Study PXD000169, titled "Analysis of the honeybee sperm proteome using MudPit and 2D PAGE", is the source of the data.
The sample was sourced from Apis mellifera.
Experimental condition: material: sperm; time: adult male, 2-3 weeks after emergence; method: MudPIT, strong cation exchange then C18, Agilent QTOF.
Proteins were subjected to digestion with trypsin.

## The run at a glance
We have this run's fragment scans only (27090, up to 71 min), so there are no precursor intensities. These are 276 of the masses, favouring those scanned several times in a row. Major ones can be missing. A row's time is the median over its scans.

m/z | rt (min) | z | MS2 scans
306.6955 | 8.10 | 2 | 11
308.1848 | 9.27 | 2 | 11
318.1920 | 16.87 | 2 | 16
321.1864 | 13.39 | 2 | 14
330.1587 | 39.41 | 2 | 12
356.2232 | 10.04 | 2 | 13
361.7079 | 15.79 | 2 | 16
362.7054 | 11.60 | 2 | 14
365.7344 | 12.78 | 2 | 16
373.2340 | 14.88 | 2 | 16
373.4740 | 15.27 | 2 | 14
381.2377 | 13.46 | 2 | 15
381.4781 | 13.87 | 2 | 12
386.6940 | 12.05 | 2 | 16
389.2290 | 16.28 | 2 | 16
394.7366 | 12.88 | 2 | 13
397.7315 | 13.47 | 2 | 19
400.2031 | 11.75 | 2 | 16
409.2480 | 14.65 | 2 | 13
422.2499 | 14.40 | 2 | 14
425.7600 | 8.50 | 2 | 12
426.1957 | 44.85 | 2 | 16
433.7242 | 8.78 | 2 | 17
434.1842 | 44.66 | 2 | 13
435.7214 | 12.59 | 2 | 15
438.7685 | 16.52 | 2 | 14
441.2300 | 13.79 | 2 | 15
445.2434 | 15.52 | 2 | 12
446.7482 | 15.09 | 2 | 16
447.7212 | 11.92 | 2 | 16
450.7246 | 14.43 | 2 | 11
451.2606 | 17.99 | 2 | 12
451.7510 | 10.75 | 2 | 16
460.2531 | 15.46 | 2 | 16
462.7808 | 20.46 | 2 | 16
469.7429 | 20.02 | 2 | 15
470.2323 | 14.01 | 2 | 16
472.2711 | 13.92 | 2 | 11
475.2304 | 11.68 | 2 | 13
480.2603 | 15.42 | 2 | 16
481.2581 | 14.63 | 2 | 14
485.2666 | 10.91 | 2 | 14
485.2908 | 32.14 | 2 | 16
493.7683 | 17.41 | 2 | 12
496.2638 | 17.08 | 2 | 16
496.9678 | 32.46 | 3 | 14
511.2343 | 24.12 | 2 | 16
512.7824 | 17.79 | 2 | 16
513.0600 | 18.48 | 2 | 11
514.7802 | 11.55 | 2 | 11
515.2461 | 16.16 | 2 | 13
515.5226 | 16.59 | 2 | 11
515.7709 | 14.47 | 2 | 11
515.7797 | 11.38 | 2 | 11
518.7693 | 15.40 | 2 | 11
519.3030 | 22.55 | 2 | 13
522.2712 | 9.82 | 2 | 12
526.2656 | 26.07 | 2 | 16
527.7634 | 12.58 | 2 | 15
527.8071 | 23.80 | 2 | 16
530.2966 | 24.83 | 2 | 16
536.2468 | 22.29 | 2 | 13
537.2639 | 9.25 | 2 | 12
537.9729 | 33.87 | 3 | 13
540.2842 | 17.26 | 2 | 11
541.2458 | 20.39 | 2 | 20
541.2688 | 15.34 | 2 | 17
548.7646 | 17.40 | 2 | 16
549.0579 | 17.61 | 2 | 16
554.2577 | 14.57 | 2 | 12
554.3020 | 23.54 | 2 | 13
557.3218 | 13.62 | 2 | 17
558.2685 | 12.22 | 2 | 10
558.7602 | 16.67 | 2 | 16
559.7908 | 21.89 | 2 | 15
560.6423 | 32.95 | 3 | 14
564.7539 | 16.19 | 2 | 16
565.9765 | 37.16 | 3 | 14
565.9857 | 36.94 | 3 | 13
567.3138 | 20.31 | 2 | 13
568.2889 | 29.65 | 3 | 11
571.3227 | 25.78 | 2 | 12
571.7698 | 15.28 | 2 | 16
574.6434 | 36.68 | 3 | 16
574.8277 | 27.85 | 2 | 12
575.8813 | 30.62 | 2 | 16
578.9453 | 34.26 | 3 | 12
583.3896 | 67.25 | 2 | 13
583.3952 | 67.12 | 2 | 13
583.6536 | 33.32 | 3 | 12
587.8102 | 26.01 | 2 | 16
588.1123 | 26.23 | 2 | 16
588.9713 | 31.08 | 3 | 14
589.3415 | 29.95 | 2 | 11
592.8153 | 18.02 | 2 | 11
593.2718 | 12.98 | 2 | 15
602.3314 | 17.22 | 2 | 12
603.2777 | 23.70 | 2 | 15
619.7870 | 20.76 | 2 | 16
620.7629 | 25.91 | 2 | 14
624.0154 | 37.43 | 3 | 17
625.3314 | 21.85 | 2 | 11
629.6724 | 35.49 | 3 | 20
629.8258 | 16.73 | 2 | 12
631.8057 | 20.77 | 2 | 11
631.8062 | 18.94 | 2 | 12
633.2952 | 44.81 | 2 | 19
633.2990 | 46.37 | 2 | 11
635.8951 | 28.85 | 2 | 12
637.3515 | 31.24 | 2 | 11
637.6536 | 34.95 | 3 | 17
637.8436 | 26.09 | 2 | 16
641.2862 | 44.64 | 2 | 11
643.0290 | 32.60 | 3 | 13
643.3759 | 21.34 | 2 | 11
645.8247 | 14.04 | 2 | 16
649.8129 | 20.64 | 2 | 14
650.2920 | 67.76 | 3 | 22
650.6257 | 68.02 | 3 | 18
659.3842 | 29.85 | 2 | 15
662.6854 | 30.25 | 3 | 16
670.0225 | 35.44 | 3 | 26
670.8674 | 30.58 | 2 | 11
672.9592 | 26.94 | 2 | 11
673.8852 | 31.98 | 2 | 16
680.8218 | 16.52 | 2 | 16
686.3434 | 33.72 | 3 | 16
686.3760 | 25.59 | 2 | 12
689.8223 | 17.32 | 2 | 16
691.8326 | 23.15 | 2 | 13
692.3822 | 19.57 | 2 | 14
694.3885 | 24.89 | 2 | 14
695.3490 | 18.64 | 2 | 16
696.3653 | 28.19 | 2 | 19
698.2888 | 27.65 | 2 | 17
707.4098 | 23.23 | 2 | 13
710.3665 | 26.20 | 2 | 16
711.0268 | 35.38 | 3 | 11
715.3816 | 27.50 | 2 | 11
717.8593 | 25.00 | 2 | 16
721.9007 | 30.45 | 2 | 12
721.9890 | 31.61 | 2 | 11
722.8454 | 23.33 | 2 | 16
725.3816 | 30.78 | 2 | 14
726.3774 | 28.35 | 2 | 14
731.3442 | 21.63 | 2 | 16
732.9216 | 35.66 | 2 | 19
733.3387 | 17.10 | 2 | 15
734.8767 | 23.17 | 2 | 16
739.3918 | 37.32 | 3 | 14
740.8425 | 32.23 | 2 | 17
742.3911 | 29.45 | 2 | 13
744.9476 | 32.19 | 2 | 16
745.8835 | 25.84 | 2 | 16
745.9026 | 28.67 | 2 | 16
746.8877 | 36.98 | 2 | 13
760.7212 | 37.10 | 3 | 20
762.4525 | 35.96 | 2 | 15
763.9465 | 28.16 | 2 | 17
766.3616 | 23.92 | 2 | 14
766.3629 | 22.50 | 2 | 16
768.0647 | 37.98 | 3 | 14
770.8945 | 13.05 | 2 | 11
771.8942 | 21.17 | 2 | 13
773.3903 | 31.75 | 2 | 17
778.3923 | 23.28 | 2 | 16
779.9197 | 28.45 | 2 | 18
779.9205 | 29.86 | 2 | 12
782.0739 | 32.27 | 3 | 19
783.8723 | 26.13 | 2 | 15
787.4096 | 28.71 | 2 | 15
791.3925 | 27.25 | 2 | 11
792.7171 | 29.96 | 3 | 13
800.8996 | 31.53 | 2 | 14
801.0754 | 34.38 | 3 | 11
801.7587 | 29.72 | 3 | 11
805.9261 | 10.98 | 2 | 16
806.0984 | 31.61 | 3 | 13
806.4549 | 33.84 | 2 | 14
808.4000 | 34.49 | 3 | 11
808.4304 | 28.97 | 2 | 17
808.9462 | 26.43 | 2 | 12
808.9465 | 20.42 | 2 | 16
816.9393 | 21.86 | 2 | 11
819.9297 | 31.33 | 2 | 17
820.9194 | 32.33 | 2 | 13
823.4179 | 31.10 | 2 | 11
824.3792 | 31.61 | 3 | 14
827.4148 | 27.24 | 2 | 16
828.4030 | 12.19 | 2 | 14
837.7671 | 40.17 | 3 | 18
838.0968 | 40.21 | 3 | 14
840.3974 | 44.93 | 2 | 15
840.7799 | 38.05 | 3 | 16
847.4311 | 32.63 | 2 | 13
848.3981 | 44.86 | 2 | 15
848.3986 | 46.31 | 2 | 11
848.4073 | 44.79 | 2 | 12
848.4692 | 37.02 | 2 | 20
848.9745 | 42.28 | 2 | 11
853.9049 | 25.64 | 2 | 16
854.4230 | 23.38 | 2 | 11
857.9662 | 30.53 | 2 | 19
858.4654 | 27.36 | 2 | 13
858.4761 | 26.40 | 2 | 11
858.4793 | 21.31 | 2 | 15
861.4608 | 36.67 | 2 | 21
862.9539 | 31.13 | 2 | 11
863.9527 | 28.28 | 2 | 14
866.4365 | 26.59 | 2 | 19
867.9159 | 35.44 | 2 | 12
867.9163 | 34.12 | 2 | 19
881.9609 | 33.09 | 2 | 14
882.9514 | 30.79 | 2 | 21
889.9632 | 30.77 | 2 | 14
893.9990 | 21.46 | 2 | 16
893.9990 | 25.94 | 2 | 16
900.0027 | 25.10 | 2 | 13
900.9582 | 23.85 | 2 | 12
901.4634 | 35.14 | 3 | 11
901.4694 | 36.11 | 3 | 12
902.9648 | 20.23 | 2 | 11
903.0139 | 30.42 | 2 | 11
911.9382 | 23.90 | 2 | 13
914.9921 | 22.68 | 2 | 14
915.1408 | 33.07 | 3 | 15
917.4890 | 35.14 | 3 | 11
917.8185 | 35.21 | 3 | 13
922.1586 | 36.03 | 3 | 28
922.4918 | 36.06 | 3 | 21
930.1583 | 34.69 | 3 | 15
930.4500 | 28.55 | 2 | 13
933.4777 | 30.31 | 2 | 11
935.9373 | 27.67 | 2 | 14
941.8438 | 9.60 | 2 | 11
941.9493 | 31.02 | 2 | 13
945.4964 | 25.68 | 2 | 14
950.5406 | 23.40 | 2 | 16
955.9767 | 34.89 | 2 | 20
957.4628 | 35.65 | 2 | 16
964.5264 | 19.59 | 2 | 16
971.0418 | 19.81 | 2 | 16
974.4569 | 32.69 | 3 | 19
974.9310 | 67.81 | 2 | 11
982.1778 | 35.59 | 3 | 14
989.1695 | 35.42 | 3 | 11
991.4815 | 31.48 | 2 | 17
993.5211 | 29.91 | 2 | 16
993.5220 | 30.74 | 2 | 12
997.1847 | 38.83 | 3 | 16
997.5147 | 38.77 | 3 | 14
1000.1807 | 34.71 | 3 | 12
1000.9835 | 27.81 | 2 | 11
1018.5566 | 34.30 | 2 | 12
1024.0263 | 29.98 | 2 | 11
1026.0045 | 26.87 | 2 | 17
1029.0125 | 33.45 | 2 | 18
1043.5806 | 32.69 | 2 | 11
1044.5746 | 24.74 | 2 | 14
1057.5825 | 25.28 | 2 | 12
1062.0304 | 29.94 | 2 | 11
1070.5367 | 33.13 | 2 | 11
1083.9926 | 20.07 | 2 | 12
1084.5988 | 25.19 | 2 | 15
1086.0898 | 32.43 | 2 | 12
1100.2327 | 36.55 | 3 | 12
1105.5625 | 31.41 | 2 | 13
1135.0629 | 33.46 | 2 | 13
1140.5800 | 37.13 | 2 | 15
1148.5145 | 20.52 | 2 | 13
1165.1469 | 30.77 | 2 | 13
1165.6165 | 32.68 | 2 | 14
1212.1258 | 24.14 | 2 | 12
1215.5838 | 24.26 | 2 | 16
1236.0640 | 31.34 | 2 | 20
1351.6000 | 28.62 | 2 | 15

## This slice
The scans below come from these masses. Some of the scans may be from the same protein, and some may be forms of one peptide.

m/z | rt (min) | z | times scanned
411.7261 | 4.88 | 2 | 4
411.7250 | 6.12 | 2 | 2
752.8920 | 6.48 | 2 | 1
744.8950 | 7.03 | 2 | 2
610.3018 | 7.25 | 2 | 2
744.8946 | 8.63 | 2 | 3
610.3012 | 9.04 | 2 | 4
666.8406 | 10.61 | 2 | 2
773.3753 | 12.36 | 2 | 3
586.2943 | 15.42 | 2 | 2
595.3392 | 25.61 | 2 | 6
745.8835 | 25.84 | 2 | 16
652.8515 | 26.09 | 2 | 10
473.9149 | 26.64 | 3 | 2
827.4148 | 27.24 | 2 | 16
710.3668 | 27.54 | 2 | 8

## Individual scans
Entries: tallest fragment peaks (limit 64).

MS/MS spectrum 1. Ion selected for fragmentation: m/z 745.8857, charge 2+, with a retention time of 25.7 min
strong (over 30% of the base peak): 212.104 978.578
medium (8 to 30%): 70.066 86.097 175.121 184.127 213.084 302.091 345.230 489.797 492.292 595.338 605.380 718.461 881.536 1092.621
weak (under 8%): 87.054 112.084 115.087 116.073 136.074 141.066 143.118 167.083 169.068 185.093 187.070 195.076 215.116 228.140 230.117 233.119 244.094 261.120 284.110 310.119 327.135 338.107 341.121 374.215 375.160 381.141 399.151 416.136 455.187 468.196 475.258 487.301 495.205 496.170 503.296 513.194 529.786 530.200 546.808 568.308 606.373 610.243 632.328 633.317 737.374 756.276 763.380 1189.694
Proposed sequence: ADDPNPYLLFGIR, probability 99%
Fragment ions:
y8	978.578
internal PN	212.104
y4	492.292
Imm-P	70.066
Imm-L/I	86.097
y6	718.461
y5	605.380
y8++	489.797
y9	1092.621
b3	302.091
y3	345.230
internal DP	213.084
y10++	595.338
y7	881.536
y1	175.121
b2	187.070
b5	513.194
internal DP-CO	185.093
internal PY	261.120
y10	1189.694
b5-NH3	496.170
Imm-N	87.054
y5 13C	606.373
b4	399.151
b4-H2O	381.141
b7-NH3	756.276
precursor-NH3++	737.374
y4-NH3	475.258
internal DPN	327.135
Imm-Y	136.074
y9++	546.808
internal NPY	375.160
b6	610.243

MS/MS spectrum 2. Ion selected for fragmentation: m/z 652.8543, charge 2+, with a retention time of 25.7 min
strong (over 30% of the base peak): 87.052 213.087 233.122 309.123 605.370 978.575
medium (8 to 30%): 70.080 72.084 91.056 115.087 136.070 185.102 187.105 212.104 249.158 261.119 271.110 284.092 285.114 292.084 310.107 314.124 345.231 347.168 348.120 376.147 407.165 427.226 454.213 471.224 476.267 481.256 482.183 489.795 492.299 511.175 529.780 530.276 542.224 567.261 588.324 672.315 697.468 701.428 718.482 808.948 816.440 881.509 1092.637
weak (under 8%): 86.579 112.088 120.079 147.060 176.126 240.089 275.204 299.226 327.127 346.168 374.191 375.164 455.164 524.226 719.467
Compared with scan 1, the neutral mass is about 186.06 Da lighter. Shared peaks include that scan's y3, y4, y5, y8, y8++ and y9. Shifted by that mass: that scan's b4 to 213.087 (b2 here), b5 to 327.127 (b3 here).
Proposed sequence: DPNPYLLFGIR, probability 99%
Fragment ions:
y8	978.575
b2	213.087
b3-H2O	309.123
y5	605.370
y7	881.509
y3	345.231
y8++	489.795
y4	492.299
y6	718.482
b3-NH3	310.107
y9	1092.637
b4-NH3	407.165
y6-NH3	701.428
Imm-R-NH3	112.088
Imm-F	120.079
b3	327.127
internal NPY	375.164

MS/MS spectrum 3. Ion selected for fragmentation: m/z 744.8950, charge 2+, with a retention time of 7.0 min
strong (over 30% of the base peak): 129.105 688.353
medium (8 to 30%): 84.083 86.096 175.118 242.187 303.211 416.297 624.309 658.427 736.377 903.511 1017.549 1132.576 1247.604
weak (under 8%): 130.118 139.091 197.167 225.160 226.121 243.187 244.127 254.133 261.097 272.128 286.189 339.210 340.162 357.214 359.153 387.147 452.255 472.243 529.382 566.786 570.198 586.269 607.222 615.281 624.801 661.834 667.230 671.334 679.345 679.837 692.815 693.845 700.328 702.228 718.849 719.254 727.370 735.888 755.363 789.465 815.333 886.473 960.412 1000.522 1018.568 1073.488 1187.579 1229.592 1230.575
Proposed sequence: LKDDNNMEIIKR, probability 99%
Fragment ions:
y11++	688.353
y10	1247.604
y1	175.118
precursor-NH3++	736.377
y10++	624.309
b2	242.187
y8	1017.549
y3	416.297
y5	658.427
y9	1132.576
Imm-L/I	86.096
Imm-K-NH3	84.083
y7	903.511
y2	303.211
b3	357.214
y4	529.382
y6	789.465
y11-NH3++	679.837
precursor-H2O++	735.888
y10++ 13C	624.801
b4	472.243
y10-NH3	1230.575
b9	1073.488
internal KDD	359.153
b6	700.328
b8	960.412
y8 13C	1018.568
b3-H2O	339.210
y9++	566.786
b2-NH3	225.160
y7-NH3	886.473
b2 13C	243.187
y11-H2O++	679.345
y2-NH3	286.189
y7++	452.255
y8-NH3	1000.522
y10-H2O	1229.592
internal KD	244.127

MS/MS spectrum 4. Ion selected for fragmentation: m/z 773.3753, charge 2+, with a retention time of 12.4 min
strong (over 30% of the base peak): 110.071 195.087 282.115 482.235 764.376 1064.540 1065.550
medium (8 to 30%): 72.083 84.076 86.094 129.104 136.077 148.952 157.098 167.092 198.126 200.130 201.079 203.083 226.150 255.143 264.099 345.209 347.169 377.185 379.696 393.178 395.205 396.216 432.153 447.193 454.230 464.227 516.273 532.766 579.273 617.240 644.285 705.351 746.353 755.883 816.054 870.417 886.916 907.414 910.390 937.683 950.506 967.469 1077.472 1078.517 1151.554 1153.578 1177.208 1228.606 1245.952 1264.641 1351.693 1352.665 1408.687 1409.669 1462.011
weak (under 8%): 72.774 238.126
Proposed sequence: HGSISPPKYWSMR, probability 90%
Fragment ions:
b2	195.087
Imm-H	110.071
b3	282.115
y8 13C	1065.550
y8	1064.540
precursor-H2O++	764.376
b5	482.235
Imm-Y	136.077
y9	1151.554
b4-H2O	377.185
a5	454.230
y3	393.178
Imm-L/I	86.094
y11	1351.693
b4	395.205
y8++	532.766
y12	1408.687
y10	1264.641
b5-H2O	464.227
b9-NH3	950.506
a2	167.092
b6	579.273
internal PK	226.150
b9	967.469
b3-H2O	264.099
y12 13C	1409.669
b10	1153.578
y6	870.417

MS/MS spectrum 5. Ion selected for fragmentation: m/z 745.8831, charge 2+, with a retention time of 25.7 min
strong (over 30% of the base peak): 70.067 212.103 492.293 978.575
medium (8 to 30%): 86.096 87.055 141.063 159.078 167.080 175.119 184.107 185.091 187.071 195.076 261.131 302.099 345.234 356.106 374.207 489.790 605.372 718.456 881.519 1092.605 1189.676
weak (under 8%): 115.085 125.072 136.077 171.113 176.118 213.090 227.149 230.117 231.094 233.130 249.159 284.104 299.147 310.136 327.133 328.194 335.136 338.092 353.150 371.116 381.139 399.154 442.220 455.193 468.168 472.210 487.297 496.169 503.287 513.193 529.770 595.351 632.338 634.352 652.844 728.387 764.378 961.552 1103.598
The same precursor as scan 1 and at about the same time. The peaks in common include that scan's y5, y6, y7, y8, y8++, y9, y10 and y10++.
Proposed sequence: ADDPNPYLLFGIR, probability 99%
Fragment ions:
y8	978.575
internal PN	212.103
Imm-P	70.067
y4	492.293
y5	605.372
b3	302.099
y6	718.456
y8++	489.790
y1	175.119
y10	1189.676
Imm-L/I	86.096
Imm-N	87.055
b2	187.071
y3	345.234
y9	1092.605
internal PN-CO	184.107
a2	159.078
internal DP-CO	185.091
y7	881.519
internal PYL	374.207
y3-NH3	328.194
internal DP	213.090
y10++	595.351
Imm-Y	136.077
internal DPN	327.133
b5	513.193
b4	399.154
b5-NH3	496.169
internal GI	171.113
y8-NH3	961.552
internal PYLL	487.297
internal PYLLF	634.352
y11++	652.844
b4-H2O	381.139

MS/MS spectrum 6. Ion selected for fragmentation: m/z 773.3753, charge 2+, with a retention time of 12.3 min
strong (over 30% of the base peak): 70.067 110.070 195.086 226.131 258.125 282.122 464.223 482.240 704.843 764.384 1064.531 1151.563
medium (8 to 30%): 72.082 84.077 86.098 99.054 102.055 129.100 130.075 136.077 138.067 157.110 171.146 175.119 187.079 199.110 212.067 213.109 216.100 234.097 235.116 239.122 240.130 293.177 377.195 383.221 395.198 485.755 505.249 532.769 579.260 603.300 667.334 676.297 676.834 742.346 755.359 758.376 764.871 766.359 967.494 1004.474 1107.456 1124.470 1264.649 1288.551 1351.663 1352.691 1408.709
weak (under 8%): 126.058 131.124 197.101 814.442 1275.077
The same precursor as scan 4 and at about the same time. Shared peaks include scan 4's b4, b5, y8, y8++, y9, y10, y11 and y12.
Proposed sequence: HGSISPPKYWSMR, probability 90%
Fragment ions:
b2	195.086
Imm-H	110.070
b3	282.122
y8	1064.531
y9	1151.563
precursor-H2O++	764.384
y12++	704.843
Imm-P	70.067
b5	482.240
b5-H2O	464.223
y12	1408.709
b4	395.198
y1	175.119
precursor-NH3++	764.871
y11-H2O++	667.334
y1-H2O	157.110
b4-H2O	377.195
y10	1264.649
Imm-Y	136.077
y8++	532.769
y11	1351.663
b9	967.494
y5	742.346
y4	579.260
Imm-L/I	86.098

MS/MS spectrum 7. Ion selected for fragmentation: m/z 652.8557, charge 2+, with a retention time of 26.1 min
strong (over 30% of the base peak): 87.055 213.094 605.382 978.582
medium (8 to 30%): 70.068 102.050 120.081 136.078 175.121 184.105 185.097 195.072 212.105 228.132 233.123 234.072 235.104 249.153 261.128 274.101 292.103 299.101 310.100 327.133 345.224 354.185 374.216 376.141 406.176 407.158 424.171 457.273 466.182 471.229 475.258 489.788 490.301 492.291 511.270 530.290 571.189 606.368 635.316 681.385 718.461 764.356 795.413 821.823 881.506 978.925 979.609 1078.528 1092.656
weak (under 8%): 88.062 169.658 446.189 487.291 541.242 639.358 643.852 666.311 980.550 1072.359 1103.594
The same precursor as scan 2 and at about the same time. The peaks in common include that scan's b3, y3, y4, y5, y7, y8, y8++ and y9.
Proposed sequence: DPNPYLLFGIR, probability 99%
Fragment ions:
y8	978.582
Imm-N	87.055
b2	213.094
y5	605.382
b2-H2O	195.072
b3-NH3	310.100
y4	492.291
a2	185.097
y1	175.121
b3	327.133
Imm-Y	136.078
y6	718.461
y7	881.506
internal PN-CO	184.105
internal PY	261.128
y8++	489.788
internal PN	212.105
Imm-F	120.081
b4-H2O	406.176
b4-NH3	407.158
y4-NH3	475.258
b7-H2O	795.413
y9	1092.656
y3	345.224
b4	424.171
internal PYLL	487.291
precursor-H2O++	643.852

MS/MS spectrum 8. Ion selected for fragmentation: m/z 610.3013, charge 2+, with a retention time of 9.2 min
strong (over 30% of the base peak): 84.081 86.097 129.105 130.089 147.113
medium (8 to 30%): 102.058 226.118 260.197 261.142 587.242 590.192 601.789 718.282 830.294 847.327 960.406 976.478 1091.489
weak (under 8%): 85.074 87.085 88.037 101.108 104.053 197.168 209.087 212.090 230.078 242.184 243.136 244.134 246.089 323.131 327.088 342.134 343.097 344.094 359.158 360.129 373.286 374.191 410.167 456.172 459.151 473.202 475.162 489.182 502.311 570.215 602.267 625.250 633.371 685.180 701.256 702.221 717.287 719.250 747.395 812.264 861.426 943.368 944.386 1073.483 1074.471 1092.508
Proposed sequence: KDDNNMEIIK, probability 99%
Fragment ions:
Imm-K-NH3	84.081
Imm-L/I	86.097
y1-H2O	129.105
y1	147.113
y1-NH3	130.089
y2	260.197
b7	847.327
b8	960.406
precursor-NH3++	601.789
y9	1091.489
b2-H2O	226.118
y8	976.478
b7-NH3	830.294
b6	718.282
b5	587.242
b6-NH3	701.256
a1	101.108
b2	244.134
b9	1073.483
y3	373.286
b5-NH3	570.215
y2-H2O	242.184
b3	359.158
Imm-M	104.053
b8-NH3	943.368
y9 13C	1092.508
internal NNM	360.129
b3-NH3	342.134
internal EI	243.136
internal DN	230.078
y4	502.311
y7	861.426
b4	473.202
b4-NH3	456.172
internal NM	246.089
internal NNME	489.182
internal DDNN	459.151
y5	633.371
internal DNNM	475.162
Imm-D	88.037
y6	747.395
y9-NH3	1074.471
b8-NH3 13C	944.386

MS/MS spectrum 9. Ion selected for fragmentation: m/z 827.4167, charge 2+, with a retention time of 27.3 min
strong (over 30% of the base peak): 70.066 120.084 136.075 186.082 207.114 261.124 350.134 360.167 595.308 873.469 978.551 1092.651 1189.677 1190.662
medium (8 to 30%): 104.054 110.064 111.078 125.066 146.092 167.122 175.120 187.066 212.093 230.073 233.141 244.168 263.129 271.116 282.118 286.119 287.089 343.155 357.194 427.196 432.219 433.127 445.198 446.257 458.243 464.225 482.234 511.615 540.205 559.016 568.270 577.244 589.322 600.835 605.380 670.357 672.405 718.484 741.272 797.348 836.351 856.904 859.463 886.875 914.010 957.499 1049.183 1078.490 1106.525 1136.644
Relative to scan 1, the neutral mass is about 163.06 Da heavier. Recurring here: that scan's y1, y5 and y10. Moved by the same mass: that scan's b2 to 350.134 (b3 here).
Proposed sequence: YADDPNPYLLFGIR, probability 99%
Fragment ions:
Imm-P	70.066
a2	207.114
y8	978.551
y10	1189.677
Imm-Y	136.075
y10 13C	1190.662
y9	1092.651
b3	350.134
y5	605.380
y1	175.120
y6	718.484

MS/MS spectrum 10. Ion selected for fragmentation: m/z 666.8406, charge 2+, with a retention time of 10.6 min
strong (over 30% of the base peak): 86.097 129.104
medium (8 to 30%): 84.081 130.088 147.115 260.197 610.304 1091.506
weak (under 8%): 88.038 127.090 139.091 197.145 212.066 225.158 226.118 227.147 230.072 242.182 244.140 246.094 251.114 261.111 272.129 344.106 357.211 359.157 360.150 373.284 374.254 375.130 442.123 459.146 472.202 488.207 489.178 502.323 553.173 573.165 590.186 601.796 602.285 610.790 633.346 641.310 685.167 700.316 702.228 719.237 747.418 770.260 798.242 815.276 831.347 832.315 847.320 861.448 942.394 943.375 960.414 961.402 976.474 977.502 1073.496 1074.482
Relative to scan 8, the neutral mass is about 113.08 Da heavier. Recurring here: that scan's y1, y2, y3, y4, y8 and y9. Shifted by that mass: scan 8's b2 to 357.211 (b3 here), b5 to 700.316 (b6 here), b6 to 831.347 (b7 here), b7 to 960.414 (b8 here), b8 to 1073.496 (b9 here).
Proposed sequence: LKDDNNMEIIK, probability 99%
Fragment ions:
y1-H2O	129.104
Imm-L/I	86.097
y1	147.115
y9	1091.506
Imm-K-NH3	84.081
y1-NH3	130.088
y10++	610.304
y2	260.197
b2	242.182
y3	373.284
b9	1073.496
b8	960.414
b3	357.211
y8	976.474
y7	861.448
b8 13C	961.402
y4	502.323
y10-NH3++	601.796
y5	633.346
internal NME	375.130
b2-NH3	225.158
internal DDNN	459.146
b8-NH3	943.375
b8-H2O	942.394
internal KDD	359.157
internal NM	246.094
y9-NH3	1074.482
internal NNME	489.178
b6	700.316
b8-NH3++	472.202
Imm-D	88.038
internal DN	230.072
y6	747.418
b7	831.347

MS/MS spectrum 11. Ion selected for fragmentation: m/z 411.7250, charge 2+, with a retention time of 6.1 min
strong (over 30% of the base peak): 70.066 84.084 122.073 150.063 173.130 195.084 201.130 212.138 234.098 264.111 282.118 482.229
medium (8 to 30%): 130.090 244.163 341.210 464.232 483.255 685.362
Compared with scan 4, the neutral mass is about 723.30 Da lighter. Recurring here: that scan's b2, b3 and b5.
Proposed sequence: HGSISPPK, probability 99%
Fragment ions:
Imm-P	70.066
b3-H2O	264.111
b2	195.084
b5	482.229
b3	282.118
b5-H2O	464.232
y1-NH3	130.090
y3	341.210
y2	244.163
y7	685.362

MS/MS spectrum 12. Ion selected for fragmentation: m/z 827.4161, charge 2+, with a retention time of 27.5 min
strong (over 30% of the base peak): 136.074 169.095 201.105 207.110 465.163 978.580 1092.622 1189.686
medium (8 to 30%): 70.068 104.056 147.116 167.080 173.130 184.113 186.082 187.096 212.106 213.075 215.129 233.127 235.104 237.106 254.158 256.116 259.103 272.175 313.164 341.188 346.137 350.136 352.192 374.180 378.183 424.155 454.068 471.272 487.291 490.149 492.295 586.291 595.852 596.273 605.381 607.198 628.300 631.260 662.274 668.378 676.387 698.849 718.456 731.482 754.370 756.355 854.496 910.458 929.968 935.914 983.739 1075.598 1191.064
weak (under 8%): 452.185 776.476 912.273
Same precursor as scan 9 and at about the same time. The peaks in common include that scan's b3, y5 and y10.
Proposed sequence: YADDPNPYLLFGIR, probability 99%
Fragment ions:
Imm-Y	136.074
y8	978.580
b4	465.163
y9	1092.622
y10	1189.686
y6	718.456
b3	350.136
internal PYLL	487.291
y4	492.295
y5	605.381
y9-NH3	1075.598

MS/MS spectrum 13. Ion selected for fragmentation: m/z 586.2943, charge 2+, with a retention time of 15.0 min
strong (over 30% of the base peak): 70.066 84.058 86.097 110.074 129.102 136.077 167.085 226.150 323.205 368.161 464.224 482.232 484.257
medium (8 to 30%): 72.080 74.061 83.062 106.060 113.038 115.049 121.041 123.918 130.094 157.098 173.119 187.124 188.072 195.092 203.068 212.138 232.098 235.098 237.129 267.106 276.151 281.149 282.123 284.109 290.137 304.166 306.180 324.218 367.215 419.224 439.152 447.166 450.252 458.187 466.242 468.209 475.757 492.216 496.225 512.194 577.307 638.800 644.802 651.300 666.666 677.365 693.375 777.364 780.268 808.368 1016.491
Compared with scan 4, this peptide measures about 374.16 Da lighter. Recurring here: that scan's b2, b3 and b5.
Proposed sequence: HGSISPPKYW, probability 99%
Fragment ions:
Imm-H	110.074
Imm-L/I	86.097
Imm-Y	136.077
Imm-P	70.066
internal PPK	323.205
b5	482.232
y2	368.161
b5-H2O	464.224
internal PK	226.150
b9++	484.257
b2	195.092
y6	777.364
b3	282.123
b6++	290.137
b6-H2O++	281.149
precursor-H2O++	577.307
y9-H2O	1016.491
b9-NH3++	475.757

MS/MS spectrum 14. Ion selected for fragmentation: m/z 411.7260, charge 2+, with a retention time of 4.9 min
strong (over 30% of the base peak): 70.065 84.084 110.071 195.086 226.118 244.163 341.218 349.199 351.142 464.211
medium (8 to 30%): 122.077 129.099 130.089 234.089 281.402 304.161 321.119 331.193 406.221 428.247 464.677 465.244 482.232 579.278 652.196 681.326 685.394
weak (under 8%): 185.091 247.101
The same precursor as scan 11. Recurring here: scan 11's b2, b5, y2 and y3.
Proposed sequence: HGSISPPK, probability 99%
Fragment ions:
Imm-H	110.071
b2	195.086
Imm-P	70.065
y3	341.218
y2	244.163
y7	685.394
y1-H2O	129.099
y4	428.247
b5	482.232
b6	579.278
internal SP	185.091

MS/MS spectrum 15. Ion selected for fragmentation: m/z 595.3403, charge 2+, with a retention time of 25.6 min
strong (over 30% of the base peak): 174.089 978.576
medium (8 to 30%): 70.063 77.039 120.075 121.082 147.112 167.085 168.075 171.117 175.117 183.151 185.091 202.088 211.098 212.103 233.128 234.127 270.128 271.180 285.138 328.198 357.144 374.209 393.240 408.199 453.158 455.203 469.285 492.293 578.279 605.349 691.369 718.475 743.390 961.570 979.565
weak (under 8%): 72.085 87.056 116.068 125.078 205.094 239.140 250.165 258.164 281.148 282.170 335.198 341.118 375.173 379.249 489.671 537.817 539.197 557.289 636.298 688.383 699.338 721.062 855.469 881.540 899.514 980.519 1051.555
Against scan 2, this peptide measures about 115.03 Da lighter. Shared peaks include scan 2's y4, y6 and y8. Shifted by that mass: scan 2's b3 to 212.103 (b2 here).
Proposed sequence: PNPYLLFGIR, probability 99%
Fragment ions:
y8	978.576
y1	175.117
internal PYL	374.209
b2	212.103
y4	492.293
y6	718.475
b4-NH3	455.203
Imm-P	70.063
y3-NH3	328.198
y2-NH3	271.180
y8 13C	979.565
y8-NH3	961.570
y7	881.540
Imm-N	87.056

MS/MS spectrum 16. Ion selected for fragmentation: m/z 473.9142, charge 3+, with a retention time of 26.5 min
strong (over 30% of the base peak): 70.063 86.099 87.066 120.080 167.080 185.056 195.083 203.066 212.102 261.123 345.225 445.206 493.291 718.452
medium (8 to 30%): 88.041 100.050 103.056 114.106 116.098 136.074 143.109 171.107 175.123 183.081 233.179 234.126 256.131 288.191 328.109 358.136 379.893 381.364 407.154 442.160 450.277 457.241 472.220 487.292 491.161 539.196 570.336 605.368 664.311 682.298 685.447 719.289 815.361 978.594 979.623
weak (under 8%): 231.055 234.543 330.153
Compared with scan 5, this peptide measures about 71.03 Da lighter. The peaks in common include that scan's y1, y3, y5, y6 and y8. Shifted by that mass: that scan's b5 to 442.160 (b4 here).
Proposed sequence: DDPNPYLLFGIR, probability 99%
Fragment ions:
y3	345.225
Imm-F	120.080
Imm-P	70.063
Imm-L/I	86.099
a2	203.066
y6	718.452
a1	88.041
y8	978.594
internal PNPY	472.220
b7	815.361
Imm-Y	136.074
y1	175.123
y5	605.368
b5	539.196
b3	328.109
y2	288.191
b4	442.160
internal PYLL	487.292
b2	231.055

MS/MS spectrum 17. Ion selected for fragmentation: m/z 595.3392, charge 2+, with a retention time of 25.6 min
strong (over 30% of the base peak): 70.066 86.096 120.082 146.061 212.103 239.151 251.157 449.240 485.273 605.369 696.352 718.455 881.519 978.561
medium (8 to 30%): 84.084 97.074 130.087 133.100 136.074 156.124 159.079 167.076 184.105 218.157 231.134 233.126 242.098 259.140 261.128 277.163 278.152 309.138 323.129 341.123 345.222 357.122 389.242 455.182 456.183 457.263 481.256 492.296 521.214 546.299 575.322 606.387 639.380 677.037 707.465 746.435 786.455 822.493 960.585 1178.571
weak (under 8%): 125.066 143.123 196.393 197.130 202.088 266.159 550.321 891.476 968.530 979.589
The same precursor as scan 15 and at about the same time. The peaks in common include scan 15's b2, y4, y7 and y8.
Proposed sequence: PNPYLLFGIR, probability 99%
Fragment ions:
Imm-P	70.066
y5	605.369
y8	978.561
b2	212.103
Imm-F	120.082
y6	718.455
Imm-L/I	86.096
y7	881.519
y4	492.296
Imm-Y	136.074
y3	345.222
a2	184.105
b4-NH3	455.182

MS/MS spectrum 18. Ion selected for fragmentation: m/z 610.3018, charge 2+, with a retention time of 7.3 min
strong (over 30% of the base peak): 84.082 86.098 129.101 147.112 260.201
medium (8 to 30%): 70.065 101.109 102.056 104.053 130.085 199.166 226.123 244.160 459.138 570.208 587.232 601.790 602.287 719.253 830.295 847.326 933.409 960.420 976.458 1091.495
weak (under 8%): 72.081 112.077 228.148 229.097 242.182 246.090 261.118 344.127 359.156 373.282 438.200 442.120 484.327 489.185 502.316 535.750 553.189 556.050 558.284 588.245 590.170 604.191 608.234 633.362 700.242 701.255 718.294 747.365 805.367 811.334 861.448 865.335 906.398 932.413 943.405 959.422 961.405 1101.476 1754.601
The same precursor as scan 8, but 2 min earlier. Shared peaks include that scan's b8, y1, y2, y3, y4, y5, y8 and y9.
Proposed sequence: KDDNNMEIIK, probability 99%
Fragment ions:
y1	147.112
Imm-L/I	86.098
Imm-K-NH3	84.082
y1-H2O	129.101
y2	260.201
y1-NH3	130.085
b7	847.326
b5-NH3	570.208
b8	960.420
precursor-NH3++ 13C	602.287
precursor-NH3++	601.790
Imm-E	102.056
b5	587.232
y9	1091.495
b7-NH3	830.295
Imm-M	104.053
a1	101.109
b2-H2O	226.123
y8	976.458
internal NN	229.097
b3	359.156
y7	861.448
y2-H2O	242.182
b6-NH3	701.255
b8-NH3	943.405
a8	932.413
b6	718.294
y4-H2O	484.327
y4	502.316
y3	373.282
b5 13C	588.245
y8-NH3	959.422
y5	633.362
internal NM	246.090

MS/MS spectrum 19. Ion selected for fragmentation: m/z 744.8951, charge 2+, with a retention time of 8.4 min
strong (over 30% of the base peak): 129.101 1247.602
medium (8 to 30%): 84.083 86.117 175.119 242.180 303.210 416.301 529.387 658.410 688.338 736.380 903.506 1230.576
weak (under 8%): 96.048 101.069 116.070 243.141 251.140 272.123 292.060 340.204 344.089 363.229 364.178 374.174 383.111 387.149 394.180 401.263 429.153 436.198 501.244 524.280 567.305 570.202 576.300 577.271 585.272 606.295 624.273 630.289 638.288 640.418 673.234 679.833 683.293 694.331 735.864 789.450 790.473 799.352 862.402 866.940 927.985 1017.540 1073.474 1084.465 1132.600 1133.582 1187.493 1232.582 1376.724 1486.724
Same precursor as scan 3. Recurring here: scan 3's y3, y4, y6, y7, y8, y9, y10 and y11++.
Proposed sequence: LKDDNNMEIIKR, probability 99%
Fragment ions:
y10	1247.602
y1	175.119
b2	242.180
y4	529.387
y7	903.506
y11++	688.338
y10-NH3	1230.576
y5	658.410
precursor-NH3++	736.380
Imm-K-NH3	84.083
y2	303.210
y3	416.301
y9	1132.600
y6	789.450
y8	1017.540
precursor-H2O++	735.864
b6-NH3	683.293
y11-NH3++	679.833
internal MEI	374.174
b10-NH3++	585.272
y5-H2O	640.418
b9	1073.474

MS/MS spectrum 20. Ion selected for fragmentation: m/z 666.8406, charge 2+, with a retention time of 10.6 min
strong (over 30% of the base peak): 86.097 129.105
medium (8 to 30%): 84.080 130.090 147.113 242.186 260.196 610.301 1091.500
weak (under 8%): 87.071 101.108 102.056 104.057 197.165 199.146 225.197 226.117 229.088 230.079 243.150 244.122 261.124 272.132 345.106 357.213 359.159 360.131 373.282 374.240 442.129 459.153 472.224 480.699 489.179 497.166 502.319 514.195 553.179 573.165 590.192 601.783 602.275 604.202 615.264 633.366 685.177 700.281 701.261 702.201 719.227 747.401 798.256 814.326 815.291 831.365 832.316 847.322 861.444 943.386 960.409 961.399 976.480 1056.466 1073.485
Same precursor as scan 10 and at about the same time. The peaks in common include scan 10's y2, y3, y4, y6, y7, y8, y9 and y10++.
Proposed sequence: LKDDNNMEIIK, probability 99%
Fragment ions:
y1-H2O	129.105
Imm-L/I	86.097
y1	147.113
y9	1091.500
y1-NH3	130.090
Imm-K-NH3	84.080
y10++	610.301
b2	242.186
y2	260.196
b8	960.409
b9	1073.485
y8	976.480
y3	373.282
y4	502.319
b3	357.213
y7	861.444
b8-NH3	943.386
internal DDNN	459.153
y5	633.366
b7	831.365
internal NNME	489.179
b4	472.224
b9-NH3	1056.466
y6	747.401
Imm-K	101.108
internal KDD	359.159
y10-NH3++	601.783
b8 13C	961.399
internal DN	230.079
Imm-E	102.056
b7-NH3	814.326
b8++	480.699
internal DDN	345.106
internal NNM	360.131
internal NN	229.088
y10-NH3++ 13C	602.275

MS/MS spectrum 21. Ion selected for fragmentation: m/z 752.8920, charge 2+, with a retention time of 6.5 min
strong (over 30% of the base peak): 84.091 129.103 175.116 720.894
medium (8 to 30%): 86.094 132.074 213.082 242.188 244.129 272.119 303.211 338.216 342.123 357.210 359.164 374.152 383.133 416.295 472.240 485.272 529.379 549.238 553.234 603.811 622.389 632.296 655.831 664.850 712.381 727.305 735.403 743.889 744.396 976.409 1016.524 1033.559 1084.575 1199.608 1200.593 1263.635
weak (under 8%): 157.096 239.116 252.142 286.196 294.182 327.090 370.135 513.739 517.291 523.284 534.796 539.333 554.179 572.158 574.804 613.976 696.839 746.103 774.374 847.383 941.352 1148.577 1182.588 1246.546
Against scan 19, this peptide measures about 15.99 Da heavier. Recurring here: scan 19's y1, y2, y3 and y4. Shifted by that mass: scan 19's y9 to 1148.577.
Proposed sequence: LKDDNNM(+15.99)EIIKR, probability 99%
Fragment ions:
precursor-CH4SO++	720.894
y1	175.116
y3	416.295
b4	472.240
precursor-NH3++	744.396
b2	242.188
b3	357.210
y2	303.211
y10	1263.635
y10++	632.296
y10-CH4SO	1199.608
y4	529.379
y10-CH4SO 13C	1200.593
y9-CH4SO	1084.575
Imm-L/I	86.094
y8-CH4SO++	485.272
y8	1033.559
b8	976.409
precursor-H2O++	743.889
y8-NH3	1016.524
y8++	517.291
y9	1148.577
y9++	574.804
y10-NH3	1246.546
y2-NH3	286.196
b7	847.383

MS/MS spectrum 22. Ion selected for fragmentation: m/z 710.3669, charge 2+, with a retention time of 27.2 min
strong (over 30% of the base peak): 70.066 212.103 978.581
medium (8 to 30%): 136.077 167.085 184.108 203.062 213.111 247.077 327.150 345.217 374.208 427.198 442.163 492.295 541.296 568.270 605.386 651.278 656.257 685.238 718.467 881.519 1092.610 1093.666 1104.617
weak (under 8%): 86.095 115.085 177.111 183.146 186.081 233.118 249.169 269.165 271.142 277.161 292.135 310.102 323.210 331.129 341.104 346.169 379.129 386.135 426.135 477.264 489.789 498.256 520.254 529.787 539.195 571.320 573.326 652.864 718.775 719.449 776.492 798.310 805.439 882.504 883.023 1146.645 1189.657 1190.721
The same neutral mass as scan 16, at another charge. The peaks in common include that scan's b4, b5, y3, y6 and y8.
Proposed sequence: DDPNPYLLFGIR, probability 99%
Fragment ions:
y8	978.581
internal PN	212.103
Imm-P	70.066
y5	605.386
internal PN-CO	184.108
y6	718.467
internal PYL	374.208
internal PN 13C	213.111
y4	492.295
Imm-Y	136.077
a2	203.062
y9	1092.610
b6-NH3	685.238
y3	345.217
y7	881.519
b4	442.163
y11++	652.864
y10	1189.657
Imm-L/I	86.095
b5	539.195
b7-NH3	798.310
y8++	489.789
b3-H2O	310.102

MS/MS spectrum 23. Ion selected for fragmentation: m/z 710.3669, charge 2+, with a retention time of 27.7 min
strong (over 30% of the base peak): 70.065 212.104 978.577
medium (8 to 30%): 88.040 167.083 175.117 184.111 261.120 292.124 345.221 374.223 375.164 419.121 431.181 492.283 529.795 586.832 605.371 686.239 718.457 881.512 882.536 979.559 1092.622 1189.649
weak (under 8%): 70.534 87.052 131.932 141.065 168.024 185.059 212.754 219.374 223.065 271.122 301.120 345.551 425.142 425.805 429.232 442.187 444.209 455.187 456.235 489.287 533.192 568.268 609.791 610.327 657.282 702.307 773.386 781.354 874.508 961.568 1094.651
The same precursor as scan 22 and at about the same time. Shared peaks include that scan's y3, y4, y6, y7, y8, y9 and y10.
Proposed sequence: DDPNPYLLFGIR, probability 99%
Fragment ions:
internal PN	212.104
y8	978.577
Imm-P	70.065
y5	605.371
y3	345.221
y10	1189.649
y9	1092.622
y1	175.117
internal PY	261.120
y10-NH3++	586.832
y7	881.512
y6	718.457
y4	492.283
a1	88.040
internal NPY	375.164
y8-NH3	961.568
Imm-N	87.052

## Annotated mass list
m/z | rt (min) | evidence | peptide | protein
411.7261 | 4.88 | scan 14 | HGSISPPK | Multiple inositol polyphosphate phosphatase 1 (A0A7M7G9X0)
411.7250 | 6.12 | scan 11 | HGSISPPK | Multiple inositol polyphosphate phosphatase 1 (A0A7M7G9X0)
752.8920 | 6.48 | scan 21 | LKDDNNM(+15.99)EIIKR | Multiple inositol polyphosphate phosphatase 1 (A0A7M7G9X0)
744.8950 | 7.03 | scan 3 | LKDDNNMEIIKR | Multiple inositol polyphosphate phosphatase 1 (A0A7M7G9X0)
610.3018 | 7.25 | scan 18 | KDDNNMEIIK | Multiple inositol polyphosphate phosphatase 1 (A0A7M7G9X0)
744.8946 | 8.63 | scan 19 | LKDDNNMEIIKR | Multiple inositol polyphosphate phosphatase 1 (A0A7M7G9X0)
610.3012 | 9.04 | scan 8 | KDDNNMEIIK | Multiple inositol polyphosphate phosphatase 1 (A0A7M7G9X0)
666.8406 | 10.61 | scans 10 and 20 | LKDDNNMEIIK | Multiple inositol polyphosphate phosphatase 1 (A0A7M7G9X0)
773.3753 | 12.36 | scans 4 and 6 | HGSISPPKYWSMR | Multiple inositol polyphosphate phosphatase 1 (A0A7M7G9X0)
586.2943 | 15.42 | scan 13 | HGSISPPKYW | Multiple inositol polyphosphate phosphatase 1 (A0A7M7G9X0)
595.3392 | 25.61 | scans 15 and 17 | PNPYLLFGIR | Multiple inositol polyphosphate phosphatase 1 (A0A7M7G9X0)
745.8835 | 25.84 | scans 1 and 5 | ADDPNPYLLFGIR | Multiple inositol polyphosphate phosphatase 1 (A0A7M7G9X0)
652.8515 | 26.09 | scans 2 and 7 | DPNPYLLFGIR | Multiple inositol polyphosphate phosphatase 1 (A0A7M7G9X0)
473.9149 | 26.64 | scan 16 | DDPNPYLLFGIR | Multiple inositol polyphosphate phosphatase 1 (A0A7M7G9X0)
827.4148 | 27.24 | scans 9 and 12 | YADDPNPYLLFGIR | Multiple inositol polyphosphate phosphatase 1 (A0A7M7G9X0)
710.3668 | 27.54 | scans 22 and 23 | DDPNPYLLFGIR | Multiple inositol polyphosphate phosphatase 1 (A0A7M7G9X0)

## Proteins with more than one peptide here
- Scans 1, 2, 3, 4, 5, 6, 7, 8, 9, 10, 11, 12, 13, 14, 15, 16, 17, 18, 19, 20, 21, 22 and 23: 11 peptides of Multiple inositol polyphosphate phosphatase 1 (100578307, A0A7M7G9X0). These scans cover residues 29-42 and 71-95 of its 446 residues.